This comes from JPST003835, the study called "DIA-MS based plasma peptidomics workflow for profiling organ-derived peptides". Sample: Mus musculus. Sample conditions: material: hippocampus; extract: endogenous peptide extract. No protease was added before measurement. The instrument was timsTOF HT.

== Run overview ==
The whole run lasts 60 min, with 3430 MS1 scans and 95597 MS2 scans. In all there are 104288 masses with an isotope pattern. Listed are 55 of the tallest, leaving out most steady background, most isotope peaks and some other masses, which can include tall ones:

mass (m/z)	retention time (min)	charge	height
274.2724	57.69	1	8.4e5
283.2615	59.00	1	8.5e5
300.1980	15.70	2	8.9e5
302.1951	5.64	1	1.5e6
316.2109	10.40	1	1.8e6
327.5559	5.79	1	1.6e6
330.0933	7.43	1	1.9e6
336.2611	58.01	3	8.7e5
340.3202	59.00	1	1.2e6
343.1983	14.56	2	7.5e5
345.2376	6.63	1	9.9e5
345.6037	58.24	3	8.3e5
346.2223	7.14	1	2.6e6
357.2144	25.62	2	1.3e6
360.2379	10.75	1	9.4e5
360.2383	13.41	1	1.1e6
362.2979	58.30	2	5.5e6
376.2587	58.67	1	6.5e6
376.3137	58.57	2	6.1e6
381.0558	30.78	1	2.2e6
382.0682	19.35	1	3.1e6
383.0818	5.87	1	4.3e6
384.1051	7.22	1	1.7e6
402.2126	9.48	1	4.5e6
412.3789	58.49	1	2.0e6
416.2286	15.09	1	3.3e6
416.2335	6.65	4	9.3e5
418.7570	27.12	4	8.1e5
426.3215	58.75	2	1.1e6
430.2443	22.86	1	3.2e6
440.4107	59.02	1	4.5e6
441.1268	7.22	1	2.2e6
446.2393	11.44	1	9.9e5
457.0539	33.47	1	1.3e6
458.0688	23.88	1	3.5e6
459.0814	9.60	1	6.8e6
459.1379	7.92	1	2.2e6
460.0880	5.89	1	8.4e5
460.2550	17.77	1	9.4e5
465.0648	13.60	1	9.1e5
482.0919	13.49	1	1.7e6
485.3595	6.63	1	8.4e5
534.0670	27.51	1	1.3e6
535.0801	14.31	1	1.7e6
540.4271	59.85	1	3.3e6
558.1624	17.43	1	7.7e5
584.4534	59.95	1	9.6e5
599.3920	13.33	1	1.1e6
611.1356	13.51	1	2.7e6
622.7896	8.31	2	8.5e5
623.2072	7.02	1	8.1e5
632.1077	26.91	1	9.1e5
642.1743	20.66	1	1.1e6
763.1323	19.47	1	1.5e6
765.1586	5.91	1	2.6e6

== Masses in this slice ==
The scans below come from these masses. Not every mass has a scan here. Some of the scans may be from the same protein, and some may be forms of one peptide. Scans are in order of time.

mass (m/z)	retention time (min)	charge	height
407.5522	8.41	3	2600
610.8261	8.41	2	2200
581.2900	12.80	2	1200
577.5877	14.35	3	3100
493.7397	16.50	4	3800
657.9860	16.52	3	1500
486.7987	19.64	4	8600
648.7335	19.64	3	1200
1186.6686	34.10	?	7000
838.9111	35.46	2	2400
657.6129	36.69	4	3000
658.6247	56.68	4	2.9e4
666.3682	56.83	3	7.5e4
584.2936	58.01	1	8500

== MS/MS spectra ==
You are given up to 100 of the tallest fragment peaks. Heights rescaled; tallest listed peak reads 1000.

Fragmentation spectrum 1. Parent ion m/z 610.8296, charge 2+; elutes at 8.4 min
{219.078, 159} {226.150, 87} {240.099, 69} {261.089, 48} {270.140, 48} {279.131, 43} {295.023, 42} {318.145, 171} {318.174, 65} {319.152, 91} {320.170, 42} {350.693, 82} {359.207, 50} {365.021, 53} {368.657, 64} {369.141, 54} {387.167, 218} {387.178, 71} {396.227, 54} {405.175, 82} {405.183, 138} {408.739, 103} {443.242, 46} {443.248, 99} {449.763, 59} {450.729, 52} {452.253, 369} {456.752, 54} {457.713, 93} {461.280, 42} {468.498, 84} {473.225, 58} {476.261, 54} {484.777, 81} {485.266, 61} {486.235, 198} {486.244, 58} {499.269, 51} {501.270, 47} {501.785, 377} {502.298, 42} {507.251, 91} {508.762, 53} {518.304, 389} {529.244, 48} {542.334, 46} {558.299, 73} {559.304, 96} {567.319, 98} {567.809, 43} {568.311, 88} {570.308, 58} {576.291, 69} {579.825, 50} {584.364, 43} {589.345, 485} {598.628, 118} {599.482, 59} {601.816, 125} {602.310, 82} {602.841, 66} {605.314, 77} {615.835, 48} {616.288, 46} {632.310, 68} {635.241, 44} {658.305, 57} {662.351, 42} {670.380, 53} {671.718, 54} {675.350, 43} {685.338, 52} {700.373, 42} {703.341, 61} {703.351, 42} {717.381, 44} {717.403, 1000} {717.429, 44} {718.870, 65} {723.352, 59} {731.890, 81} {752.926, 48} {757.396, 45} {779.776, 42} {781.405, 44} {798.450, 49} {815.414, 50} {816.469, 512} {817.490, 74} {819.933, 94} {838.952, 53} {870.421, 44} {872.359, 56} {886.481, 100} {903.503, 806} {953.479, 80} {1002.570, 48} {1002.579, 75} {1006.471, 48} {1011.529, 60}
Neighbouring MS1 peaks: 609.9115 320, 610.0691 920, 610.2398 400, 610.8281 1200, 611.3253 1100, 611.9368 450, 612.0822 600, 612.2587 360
Top candidate: SMVSVQAGAKRS 99%
From: ATP-dependent translocase ABCB1 (Abcb1a, P21447)
What each peak is: {"461.28": "y4", "518.30": "y5", "589.35": "y6", "717.40": "y7", "359.21": "y7++", "816.47": "y8", "408.74": "y8++", "903.50": "y9", "452.25": "y9++", "1002.57": "y10", "501.79": "y10++", "567.32": "y11++", "219.08": "b2", "318.15": "b3", "405.18": "b4", "632.31": "b6", "703.34": "b7", "558.30": "b11++", "501.27": "y5-NH3", "700.37": "y7-NH3", "350.69": "y7-NH3++", "798.45": "y8-H2O", "886.48": "y9-NH3", "443.25": "y9-H2O++", "387.17": "b4-H2O", "486.24": "b5-H2O", "685.34": "b7-H2O", "675.35": "a7", "601.82": "precursor-H2O++", "602.31": "precursor-NH3++"}

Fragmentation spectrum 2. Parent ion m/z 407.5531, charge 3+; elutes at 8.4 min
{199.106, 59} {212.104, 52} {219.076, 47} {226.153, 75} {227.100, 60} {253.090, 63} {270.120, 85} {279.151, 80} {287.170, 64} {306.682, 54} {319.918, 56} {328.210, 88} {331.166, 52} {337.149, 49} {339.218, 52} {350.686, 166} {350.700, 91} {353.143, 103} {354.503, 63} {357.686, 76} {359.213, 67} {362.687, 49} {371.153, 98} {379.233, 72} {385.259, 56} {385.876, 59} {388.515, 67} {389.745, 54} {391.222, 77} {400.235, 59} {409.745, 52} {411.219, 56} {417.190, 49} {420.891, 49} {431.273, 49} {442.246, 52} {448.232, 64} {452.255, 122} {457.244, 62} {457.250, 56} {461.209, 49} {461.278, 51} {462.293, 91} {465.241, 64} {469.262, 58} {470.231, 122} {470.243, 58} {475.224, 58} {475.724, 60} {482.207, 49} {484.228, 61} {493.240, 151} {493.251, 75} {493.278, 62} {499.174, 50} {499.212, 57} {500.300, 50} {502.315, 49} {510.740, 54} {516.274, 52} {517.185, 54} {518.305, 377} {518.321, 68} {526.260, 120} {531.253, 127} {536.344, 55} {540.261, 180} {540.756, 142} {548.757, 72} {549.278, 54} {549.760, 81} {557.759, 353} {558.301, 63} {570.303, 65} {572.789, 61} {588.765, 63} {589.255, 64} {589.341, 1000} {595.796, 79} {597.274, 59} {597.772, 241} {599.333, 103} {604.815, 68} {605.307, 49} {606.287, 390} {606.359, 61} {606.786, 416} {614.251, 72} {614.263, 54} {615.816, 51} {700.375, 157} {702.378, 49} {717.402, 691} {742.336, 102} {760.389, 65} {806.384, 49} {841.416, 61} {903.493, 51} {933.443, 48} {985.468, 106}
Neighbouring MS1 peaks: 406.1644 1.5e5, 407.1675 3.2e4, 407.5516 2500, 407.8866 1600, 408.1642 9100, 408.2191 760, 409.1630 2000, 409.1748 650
The same neutral mass as scan 1, at another charge and at about the same time. Recurring here: that scan's b2, b11++, y4, y5, y6, y7, y9 and y9++.
Top candidate: SMVSVQAGAKRS 99%
From: ATP-dependent translocase ABCB1 (Abcb1a, P21447)
What each peak is: {"461.28": "y4", "518.31": "y5", "589.34": "y6", "717.40": "y7", "903.49": "y9", "452.26": "y9++", "219.08": "b2", "558.30": "b11++", "500.30": "y5-H2O", "700.38": "y7-NH3", "350.69": "y7-NH3++", "493.28": "y10-NH3++"}

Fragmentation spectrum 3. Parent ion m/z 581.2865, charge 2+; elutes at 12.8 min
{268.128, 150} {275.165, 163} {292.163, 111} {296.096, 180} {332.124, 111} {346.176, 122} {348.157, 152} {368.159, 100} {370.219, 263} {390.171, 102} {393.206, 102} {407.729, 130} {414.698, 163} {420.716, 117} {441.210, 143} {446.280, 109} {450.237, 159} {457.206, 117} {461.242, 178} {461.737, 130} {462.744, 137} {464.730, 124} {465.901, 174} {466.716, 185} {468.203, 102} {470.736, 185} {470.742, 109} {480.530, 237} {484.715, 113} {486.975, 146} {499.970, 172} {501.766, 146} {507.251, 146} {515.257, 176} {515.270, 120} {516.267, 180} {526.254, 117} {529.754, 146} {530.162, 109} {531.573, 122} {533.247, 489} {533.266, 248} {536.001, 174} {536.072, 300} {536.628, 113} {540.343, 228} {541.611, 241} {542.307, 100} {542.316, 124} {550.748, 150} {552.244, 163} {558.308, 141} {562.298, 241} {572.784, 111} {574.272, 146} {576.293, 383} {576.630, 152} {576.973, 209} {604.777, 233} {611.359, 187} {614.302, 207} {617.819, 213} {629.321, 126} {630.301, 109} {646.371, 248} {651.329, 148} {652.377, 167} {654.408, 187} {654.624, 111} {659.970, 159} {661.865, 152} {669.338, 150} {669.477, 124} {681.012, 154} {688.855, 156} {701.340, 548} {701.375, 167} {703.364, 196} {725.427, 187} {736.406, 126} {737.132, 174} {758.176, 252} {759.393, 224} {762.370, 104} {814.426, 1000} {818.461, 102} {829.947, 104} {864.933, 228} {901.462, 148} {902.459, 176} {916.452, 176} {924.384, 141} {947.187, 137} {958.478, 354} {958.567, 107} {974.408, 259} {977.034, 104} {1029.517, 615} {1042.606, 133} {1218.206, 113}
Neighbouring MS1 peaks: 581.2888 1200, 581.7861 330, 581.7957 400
Top candidate: SSRMAPALSGAN 99%
From: Serine/arginine repetitive matrix protein 2 (Srrm2, Q8BTI8)
What each peak is: {"348.16": "y4", "461.24": "y5", "629.32": "y7", "533.25": "b5", "630.30": "b6", "701.34": "b7", "814.43": "b8", "901.46": "b9", "958.48": "b10", "1029.52": "b11", "515.26": "b11++", "470.74": "b10-H2O++", "572.78": "precursor-NH3++"}

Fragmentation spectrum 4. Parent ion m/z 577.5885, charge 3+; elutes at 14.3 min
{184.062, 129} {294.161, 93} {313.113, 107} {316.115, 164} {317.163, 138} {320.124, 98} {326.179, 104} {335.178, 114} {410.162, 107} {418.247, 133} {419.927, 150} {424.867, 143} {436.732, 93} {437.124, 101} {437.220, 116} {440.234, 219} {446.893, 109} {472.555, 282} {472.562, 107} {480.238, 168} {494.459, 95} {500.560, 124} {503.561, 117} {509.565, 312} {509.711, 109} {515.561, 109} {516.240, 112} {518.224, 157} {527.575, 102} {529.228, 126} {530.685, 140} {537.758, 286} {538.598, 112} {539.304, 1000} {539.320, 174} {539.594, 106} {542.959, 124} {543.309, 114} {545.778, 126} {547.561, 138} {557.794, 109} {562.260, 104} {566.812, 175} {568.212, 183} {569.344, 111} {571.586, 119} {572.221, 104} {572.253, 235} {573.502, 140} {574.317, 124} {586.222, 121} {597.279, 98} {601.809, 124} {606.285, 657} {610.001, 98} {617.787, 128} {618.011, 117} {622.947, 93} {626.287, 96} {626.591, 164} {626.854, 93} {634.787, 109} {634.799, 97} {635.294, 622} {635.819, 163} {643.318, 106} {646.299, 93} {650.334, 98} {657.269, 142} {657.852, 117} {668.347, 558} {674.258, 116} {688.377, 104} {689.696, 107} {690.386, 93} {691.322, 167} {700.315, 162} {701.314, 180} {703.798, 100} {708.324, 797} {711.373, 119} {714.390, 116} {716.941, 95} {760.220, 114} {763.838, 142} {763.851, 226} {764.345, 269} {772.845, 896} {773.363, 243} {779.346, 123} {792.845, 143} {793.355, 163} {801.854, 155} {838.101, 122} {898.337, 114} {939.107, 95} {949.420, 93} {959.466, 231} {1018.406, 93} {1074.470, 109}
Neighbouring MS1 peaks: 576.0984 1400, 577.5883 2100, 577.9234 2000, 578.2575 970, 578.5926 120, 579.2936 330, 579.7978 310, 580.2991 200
Top candidate: DAEFGHDSGFEVRHQ 99%
From: Amyloid-beta precursor protein (App, P12023)
What each peak is: {"440.23": "y3", "539.30": "y4", "668.35": "y5", "959.47": "y8", "480.24": "y8++", "537.76": "y9++", "606.29": "y10++", "634.79": "y11++", "708.32": "y12++", "472.56": "y12+++", "772.85": "y13++", "316.12": "b3", "657.27": "b6", "792.85": "b14++", "650.33": "y5-H2O", "597.28": "y10-H2O++", "626.29": "y11-NH3++", "763.84": "y13-H2O++", "764.35": "y13-NH3++", "320.12": "b6-H2O++", "898.34": "b9-H2O", "571.59": "precursor-H2O+++"}

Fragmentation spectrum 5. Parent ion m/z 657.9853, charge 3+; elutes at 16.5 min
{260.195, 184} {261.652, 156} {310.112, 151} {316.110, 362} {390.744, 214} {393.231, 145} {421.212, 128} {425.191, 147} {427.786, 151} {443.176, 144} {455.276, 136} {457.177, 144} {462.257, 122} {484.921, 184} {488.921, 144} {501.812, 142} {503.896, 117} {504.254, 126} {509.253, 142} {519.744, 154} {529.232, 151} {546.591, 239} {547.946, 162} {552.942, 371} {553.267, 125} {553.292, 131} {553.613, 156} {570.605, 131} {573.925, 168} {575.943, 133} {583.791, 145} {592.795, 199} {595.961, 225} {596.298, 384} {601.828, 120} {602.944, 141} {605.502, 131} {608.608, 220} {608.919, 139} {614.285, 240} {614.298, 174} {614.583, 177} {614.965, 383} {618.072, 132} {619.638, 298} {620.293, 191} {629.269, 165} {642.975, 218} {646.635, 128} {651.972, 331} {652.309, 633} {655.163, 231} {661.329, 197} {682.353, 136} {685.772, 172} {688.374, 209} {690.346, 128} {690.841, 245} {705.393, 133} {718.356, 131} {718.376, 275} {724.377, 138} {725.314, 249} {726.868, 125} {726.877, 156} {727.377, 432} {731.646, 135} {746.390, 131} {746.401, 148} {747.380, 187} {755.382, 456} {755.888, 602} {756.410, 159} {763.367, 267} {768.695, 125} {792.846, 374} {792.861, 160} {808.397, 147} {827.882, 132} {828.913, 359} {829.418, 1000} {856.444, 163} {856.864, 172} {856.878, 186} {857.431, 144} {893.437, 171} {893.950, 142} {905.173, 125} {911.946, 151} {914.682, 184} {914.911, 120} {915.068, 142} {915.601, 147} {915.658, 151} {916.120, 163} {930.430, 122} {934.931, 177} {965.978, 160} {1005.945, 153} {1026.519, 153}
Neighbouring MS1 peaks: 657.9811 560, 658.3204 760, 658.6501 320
Against scan 4, this peptide measures about 241.19 Da heavier. Shared peaks include that scan's b3 and b14++. Shifted by that mass, divided by the ion's charge: scan 4's y10++ to 726.87 (y12++ here), y11++ to 755.38 (y13++ here), y12++ to 828.91 (y14++ here), y12+++ to 552.94 (y14+++ here), y13++ to 893.44 (y15++ here).
Top candidate: DAEFGHDSGFEVRHQKL 99%
From: Amyloid-beta precursor protein (App, P12023)
What each peak is: {"260.20": "y2", "390.74": "y6++", "726.87": "y12++", "755.38": "y13++", "828.91": "y14++", "552.94": "y14+++", "893.44": "y15++", "595.96": "y15+++", "619.64": "y16+++", "316.11": "b3", "792.85": "b14++", "856.88": "b15++", "718.36": "y12-NH3++", "651.97": "precursor-H2O+++", "652.31": "precursor-NH3+++", "596.30": "y15+++ iso1", "755.89": "y13++ iso1"}

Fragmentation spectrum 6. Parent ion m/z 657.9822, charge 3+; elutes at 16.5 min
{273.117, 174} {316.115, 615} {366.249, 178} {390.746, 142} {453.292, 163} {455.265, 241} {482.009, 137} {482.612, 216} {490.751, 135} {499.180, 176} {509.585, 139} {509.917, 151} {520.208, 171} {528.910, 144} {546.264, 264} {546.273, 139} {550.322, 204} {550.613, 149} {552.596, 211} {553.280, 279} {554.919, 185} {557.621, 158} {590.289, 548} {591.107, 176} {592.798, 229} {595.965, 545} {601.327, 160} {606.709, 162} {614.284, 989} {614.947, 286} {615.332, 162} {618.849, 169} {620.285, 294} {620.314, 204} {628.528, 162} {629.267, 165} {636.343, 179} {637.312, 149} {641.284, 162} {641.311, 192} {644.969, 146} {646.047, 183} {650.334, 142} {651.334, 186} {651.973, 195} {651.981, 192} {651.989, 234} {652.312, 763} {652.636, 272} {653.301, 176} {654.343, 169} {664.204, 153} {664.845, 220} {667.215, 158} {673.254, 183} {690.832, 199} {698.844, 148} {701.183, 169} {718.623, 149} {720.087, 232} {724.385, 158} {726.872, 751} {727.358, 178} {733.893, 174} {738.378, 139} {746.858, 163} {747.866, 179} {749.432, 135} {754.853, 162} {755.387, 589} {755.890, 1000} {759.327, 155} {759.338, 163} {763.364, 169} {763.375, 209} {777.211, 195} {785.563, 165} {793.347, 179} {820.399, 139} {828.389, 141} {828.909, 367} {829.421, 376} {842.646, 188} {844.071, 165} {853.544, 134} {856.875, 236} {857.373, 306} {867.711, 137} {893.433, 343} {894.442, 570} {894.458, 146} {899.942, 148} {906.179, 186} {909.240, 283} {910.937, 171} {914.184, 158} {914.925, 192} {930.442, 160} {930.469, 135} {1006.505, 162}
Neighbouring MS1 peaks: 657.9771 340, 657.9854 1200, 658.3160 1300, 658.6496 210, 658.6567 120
Same precursor as scan 5 and at about the same time. Shared peaks include scan 5's b3, b15++, y6++, y12++, y13++, y14++, y15++ and y15+++.
Top candidate: DAEFGHDSGFEVRHQKL 90%
From: Amyloid-beta precursor protein (App, P12023)
What each peak is: {"390.75": "y6++", "455.27": "y7++", "726.87": "y12++", "755.39": "y13++", "828.91": "y14++", "893.43": "y15++", "595.97": "y15+++", "316.12": "b3", "520.21": "b5", "856.88": "b15++", "746.86": "y13-NH3++", "820.40": "y14-NH3++", "651.98": "precursor-H2O+++", "652.31": "precursor-NH3+++", "550.32": "int RHQK", "755.89": "y13++ iso1", "857.37": "b15++ iso1"}

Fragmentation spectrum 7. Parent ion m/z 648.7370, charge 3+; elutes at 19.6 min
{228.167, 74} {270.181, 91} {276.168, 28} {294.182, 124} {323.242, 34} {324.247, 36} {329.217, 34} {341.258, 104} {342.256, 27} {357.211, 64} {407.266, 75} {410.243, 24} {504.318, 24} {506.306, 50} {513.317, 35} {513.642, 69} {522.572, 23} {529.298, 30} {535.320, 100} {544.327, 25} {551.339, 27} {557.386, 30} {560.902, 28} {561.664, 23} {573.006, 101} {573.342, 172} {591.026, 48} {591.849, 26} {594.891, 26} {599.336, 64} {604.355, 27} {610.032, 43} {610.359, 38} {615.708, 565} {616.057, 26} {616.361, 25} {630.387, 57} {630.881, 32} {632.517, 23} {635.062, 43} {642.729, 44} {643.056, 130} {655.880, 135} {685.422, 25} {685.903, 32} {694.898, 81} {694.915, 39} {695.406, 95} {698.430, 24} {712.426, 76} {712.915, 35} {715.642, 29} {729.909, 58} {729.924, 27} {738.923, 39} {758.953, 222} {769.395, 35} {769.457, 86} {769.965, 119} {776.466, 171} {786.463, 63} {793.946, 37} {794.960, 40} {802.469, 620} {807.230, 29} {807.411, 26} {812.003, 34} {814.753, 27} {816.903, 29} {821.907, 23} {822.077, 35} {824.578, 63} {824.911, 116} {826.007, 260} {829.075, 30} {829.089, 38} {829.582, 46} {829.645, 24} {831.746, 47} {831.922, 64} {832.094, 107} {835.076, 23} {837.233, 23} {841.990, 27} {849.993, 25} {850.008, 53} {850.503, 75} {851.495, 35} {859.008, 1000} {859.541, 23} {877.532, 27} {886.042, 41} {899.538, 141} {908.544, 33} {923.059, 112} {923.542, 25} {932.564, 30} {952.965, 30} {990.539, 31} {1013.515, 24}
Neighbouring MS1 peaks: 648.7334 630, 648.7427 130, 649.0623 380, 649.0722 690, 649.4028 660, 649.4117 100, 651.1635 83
Top candidate: VKLSKEAKQRLQQLFK 90%
From: Mitochondrial import receptor subunit TOM7 homolog (Tomm7, Q9D173)
What each peak is: {"294.18": "y2", "407.27": "y3", "535.32": "y4", "776.47": "y6", "932.56": "y7", "630.39": "y10++", "694.90": "y11++", "758.95": "y12++", "802.47": "y13++", "859.01": "y14++", "573.01": "y14+++", "923.06": "y15++", "615.71": "y15+++", "228.17": "b2", "341.26": "b3", "685.42": "b6", "769.46": "b13++", "826.01": "b14++", "899.54": "b15++", "276.17": "y2-H2O", "685.90": "y11-H2O++", "793.95": "y13-NH3++", "850.01": "y14-H2O++", "850.50": "y14-NH3++", "323.24": "b3-H2O", "270.18": "b5-NH3++", "642.73": "precursor-H2O+++", "643.06": "precursor-NH3+++", "329.22": "int KLS", "573.34": "y14+++ iso1", "695.41": "y11++ iso1", "769.97": "b13++ iso1"}

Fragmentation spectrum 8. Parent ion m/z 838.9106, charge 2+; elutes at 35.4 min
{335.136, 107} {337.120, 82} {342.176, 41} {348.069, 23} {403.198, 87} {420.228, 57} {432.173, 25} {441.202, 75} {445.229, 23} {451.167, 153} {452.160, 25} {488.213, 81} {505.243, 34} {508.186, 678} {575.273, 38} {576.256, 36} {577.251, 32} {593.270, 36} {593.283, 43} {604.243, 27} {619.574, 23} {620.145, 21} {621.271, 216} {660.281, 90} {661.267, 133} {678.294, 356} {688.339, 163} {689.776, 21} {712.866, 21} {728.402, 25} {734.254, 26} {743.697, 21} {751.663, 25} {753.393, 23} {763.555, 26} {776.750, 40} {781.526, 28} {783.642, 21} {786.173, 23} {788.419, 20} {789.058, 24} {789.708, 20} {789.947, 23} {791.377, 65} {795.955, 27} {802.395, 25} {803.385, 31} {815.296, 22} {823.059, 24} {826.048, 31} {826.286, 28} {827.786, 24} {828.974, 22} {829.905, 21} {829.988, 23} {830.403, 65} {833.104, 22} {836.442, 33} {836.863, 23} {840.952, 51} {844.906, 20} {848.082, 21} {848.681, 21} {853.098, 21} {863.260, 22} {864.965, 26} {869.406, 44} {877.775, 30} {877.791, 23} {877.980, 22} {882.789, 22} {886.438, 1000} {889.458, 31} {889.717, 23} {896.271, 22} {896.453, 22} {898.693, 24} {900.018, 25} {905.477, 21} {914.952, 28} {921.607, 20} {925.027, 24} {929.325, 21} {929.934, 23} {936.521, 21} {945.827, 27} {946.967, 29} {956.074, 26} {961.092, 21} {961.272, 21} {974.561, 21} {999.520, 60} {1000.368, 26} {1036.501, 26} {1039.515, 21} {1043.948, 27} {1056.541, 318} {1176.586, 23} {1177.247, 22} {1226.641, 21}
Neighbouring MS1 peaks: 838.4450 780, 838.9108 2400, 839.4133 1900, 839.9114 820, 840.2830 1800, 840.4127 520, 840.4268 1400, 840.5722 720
Top candidate: (+42.01)-MYNGIGLPTPRGSGTN 90%
From: Serine/arginine repetitive matrix protein 2 (Srrm2, Q8BTI8)
What each peak is: {"688.34": "y7", "886.44": "y9", "999.52": "y10", "1056.54": "y11", "1226.64": "y13", "337.12": "b2", "451.17": "b3", "508.19": "b4", "621.27": "b5", "678.29": "b6", "791.38": "b7", "869.41": "y9-NH3", "1039.52": "y11-NH3", "604.24": "b5-NH3", "660.28": "b6-H2O", "661.27": "b6-NH3", "829.91": "precursor-H2O++", "830.40": "precursor-NH3++", "335.14": "int YNG", "342.18": "int NGIG"}

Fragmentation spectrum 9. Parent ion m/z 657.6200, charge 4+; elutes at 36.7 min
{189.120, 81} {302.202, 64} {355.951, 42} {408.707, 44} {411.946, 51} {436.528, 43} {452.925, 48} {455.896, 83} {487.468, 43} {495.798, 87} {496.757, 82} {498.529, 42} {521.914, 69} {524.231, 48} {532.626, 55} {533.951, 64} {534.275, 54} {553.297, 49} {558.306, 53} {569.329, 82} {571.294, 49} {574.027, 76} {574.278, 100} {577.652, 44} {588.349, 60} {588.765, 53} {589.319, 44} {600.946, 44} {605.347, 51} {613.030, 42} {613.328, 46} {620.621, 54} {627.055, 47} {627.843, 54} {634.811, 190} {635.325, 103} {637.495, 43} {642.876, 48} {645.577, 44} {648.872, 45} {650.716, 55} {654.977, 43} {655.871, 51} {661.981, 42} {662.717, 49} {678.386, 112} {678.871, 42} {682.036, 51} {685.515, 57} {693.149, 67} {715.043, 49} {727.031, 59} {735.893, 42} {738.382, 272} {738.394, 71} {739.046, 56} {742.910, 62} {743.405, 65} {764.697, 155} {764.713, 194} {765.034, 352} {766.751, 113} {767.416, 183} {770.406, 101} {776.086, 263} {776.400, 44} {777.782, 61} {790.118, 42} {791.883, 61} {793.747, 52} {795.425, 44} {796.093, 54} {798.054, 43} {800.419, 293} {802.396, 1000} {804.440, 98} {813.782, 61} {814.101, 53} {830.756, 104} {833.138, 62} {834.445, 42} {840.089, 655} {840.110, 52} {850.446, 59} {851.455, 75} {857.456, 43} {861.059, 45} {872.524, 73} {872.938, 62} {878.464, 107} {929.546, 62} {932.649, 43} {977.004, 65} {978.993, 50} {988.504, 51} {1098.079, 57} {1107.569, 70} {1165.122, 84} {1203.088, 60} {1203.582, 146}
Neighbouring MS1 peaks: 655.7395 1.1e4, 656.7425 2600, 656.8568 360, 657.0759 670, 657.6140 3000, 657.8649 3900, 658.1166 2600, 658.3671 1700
Top candidate: EVRHQKLVFFAEDVGSNKGAIIGL 90%
From: Amyloid-beta precursor protein (App, P12023)
What each peak is: {"189.12": "y2", "872.52": "y9", "929.55": "y10", "495.80": "b8++", "569.33": "b9++", "642.88": "b10++", "678.39": "b11++", "742.91": "b12++", "800.42": "b13++", "533.95": "b13+++", "878.46": "b15++", "978.99": "b17++", "738.38": "b20+++", "776.09": "b21+++", "813.78": "b22+++", "627.84": "y13-H2O++", "1098.08": "b20-H2O++"}

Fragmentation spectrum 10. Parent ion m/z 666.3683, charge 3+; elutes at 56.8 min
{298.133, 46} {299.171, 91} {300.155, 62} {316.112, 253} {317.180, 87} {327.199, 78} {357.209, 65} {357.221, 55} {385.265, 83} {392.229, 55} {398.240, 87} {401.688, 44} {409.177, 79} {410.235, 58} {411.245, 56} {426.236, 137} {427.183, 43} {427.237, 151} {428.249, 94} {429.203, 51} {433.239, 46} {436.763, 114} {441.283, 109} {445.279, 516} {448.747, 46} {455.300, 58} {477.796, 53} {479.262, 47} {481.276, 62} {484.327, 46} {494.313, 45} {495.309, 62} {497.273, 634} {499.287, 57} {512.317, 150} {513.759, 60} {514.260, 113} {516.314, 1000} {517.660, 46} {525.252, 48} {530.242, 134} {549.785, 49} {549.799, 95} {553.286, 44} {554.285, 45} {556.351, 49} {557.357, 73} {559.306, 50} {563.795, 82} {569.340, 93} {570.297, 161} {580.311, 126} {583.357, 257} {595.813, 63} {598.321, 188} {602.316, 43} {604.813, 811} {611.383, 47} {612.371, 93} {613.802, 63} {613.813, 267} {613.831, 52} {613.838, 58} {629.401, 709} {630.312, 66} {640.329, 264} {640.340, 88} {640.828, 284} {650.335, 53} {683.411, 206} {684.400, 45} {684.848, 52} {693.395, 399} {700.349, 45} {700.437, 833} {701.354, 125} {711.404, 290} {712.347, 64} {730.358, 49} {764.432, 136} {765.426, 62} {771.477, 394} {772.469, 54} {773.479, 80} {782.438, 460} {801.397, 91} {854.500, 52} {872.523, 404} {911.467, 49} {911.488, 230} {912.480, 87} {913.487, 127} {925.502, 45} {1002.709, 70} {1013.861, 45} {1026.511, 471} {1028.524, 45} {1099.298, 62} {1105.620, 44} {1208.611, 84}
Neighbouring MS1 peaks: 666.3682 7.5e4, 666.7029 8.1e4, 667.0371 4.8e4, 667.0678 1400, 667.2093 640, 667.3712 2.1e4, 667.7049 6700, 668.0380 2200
Top candidate: SPQLATLAEDVTAALAKQGL 99%
From: Microtubule-associated protein 2 (Map2, P20357)
What each peak is: {"317.18": "y3", "445.28": "y4", "516.31": "y5", "629.40": "y6", "700.44": "y7", "771.48": "y8", "872.52": "y9", "436.76": "y9++", "426.24": "b4", "497.27": "b5", "598.32": "b6", "711.40": "b7", "782.44": "b8", "911.49": "b9", "1026.51": "b10", "299.17": "y3-H2O", "300.16": "y3-NH3", "428.25": "y4-NH3", "499.29": "y5-NH3", "612.37": "y6-NH3", "683.41": "y7-NH3", "854.50": "y9-H2O", "479.26": "b5-H2O", "580.31": "b6-H2O", "693.40": "b7-H2O", "764.43": "b8-H2O", "765.43": "b8-NH3", "1208.61": "b12-H2O", "398.24": "a4", "316.11": "int AED", "441.28": "int LAKQ"}

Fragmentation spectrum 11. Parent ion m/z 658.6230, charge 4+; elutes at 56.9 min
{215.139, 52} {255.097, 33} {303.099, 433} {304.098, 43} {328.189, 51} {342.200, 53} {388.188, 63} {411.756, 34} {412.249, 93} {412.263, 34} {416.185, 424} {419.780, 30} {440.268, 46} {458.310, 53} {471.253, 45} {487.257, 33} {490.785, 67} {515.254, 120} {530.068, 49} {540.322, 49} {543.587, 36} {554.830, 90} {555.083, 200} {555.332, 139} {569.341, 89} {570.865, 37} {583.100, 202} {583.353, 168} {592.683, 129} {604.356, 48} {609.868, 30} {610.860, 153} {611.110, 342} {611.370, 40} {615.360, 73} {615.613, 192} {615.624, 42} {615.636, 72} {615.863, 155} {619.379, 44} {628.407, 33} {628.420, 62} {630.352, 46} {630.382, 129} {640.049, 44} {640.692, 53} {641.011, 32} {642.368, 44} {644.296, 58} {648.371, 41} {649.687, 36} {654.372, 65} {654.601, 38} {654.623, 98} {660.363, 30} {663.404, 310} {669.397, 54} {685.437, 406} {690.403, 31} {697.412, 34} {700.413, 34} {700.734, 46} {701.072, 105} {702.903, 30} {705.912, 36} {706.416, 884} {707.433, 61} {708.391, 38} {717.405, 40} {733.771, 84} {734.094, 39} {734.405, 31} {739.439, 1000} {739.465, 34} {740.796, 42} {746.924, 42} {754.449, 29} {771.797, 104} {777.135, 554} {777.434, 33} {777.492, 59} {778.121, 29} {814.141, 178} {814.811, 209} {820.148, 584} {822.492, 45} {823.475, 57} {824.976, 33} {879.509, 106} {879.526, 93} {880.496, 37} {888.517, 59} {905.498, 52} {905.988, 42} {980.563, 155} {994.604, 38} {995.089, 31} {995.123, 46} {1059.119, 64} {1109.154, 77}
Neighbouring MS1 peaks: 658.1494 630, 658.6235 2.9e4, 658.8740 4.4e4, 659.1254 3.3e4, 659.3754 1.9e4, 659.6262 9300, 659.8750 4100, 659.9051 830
Top candidate: (+42.01)-MELVEVLKRGVQQVTGHGGLRGLL 99%
From: NADH dehydrogenase [ubiquinone] 1 alpha subcomplex subunit 12 (Ndufa12, Q7TMF3)
What each peak is: {"458.31": "y4", "628.42": "y6", "685.44": "y7", "822.49": "y8", "411.76": "y8++", "879.51": "y9", "440.27": "y9++", "980.56": "y10", "490.79": "y10++", "540.32": "y11++", "604.36": "y12++", "888.52": "y17++", "592.68": "y17+++", "630.38": "y18+++", "994.60": "y19++", "663.40": "y19+++", "1059.12": "y20++", "706.42": "y20+++", "739.44": "y21+++", "554.83": "y21++++", "777.14": "y22+++", "583.10": "y22++++", "820.15": "y23+++", "615.36": "y23++++", "303.10": "b2", "416.19": "b3", "515.25": "b4", "644.30": "b5", "905.50": "b16++", "649.69": "b17+++", "777.43": "b21+++", "388.19": "a3", "487.26": "a4", "654.37": "precursor-NH3++++", "328.19": "int VEV", "342.20": "int ELV", "555.08": "y21++++ iso1", "555.33": "y21++++ iso2", "583.35": "y22++++ iso1", "615.61": "y23++++ iso1", "615.86": "y23++++ iso2", "654.62": "precursor-NH3++++ iso1"}

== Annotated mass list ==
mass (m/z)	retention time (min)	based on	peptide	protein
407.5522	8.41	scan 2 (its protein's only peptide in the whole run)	SMVSVQAGAKRS	Abcb1a (rests on one peptide)
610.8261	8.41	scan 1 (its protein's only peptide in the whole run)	SMVSVQAGAKRS	Abcb1a (rests on one peptide)
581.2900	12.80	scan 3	SSRMAPALSGAN	Srrm2
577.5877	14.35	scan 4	DAEFGHDSGFEVRHQ	App
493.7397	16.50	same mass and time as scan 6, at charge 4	DAEFGHDSGFEVRHQKL	App
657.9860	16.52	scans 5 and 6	DAEFGHDSGFEVRHQKL	App
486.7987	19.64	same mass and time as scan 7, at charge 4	VKLSKEAKQRLQQLFK	Tomm7
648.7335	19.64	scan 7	VKLSKEAKQRLQQLFK	Tomm7
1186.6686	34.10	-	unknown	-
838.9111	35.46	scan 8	(+42.01)-MYNGIGLPTPRGSGTN	Srrm2
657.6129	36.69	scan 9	EVRHQKLVFFAEDVGSNKGAIIGL	App
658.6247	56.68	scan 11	(+42.01)-MELVEVLKRGVQQVTGHGGLRGLL	Ndufa12
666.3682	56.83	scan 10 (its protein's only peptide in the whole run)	SPQLATLAEDVTAALAKQGL	Map2 (rests on one peptide)
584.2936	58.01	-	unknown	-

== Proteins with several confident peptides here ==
- Scans 3 and 8: 2 peptides of Serine/arginine repetitive matrix protein 2 (Srrm2, Q8BTI8). These scans cover residues 1-16 and 2321-2332 of its 2703 residues.
- Scans 4, 5, 6 and 9: 3 peptides of Amyloid-beta precursor protein (App, P12023). These scans cover residues 672-705 of its 770 residues.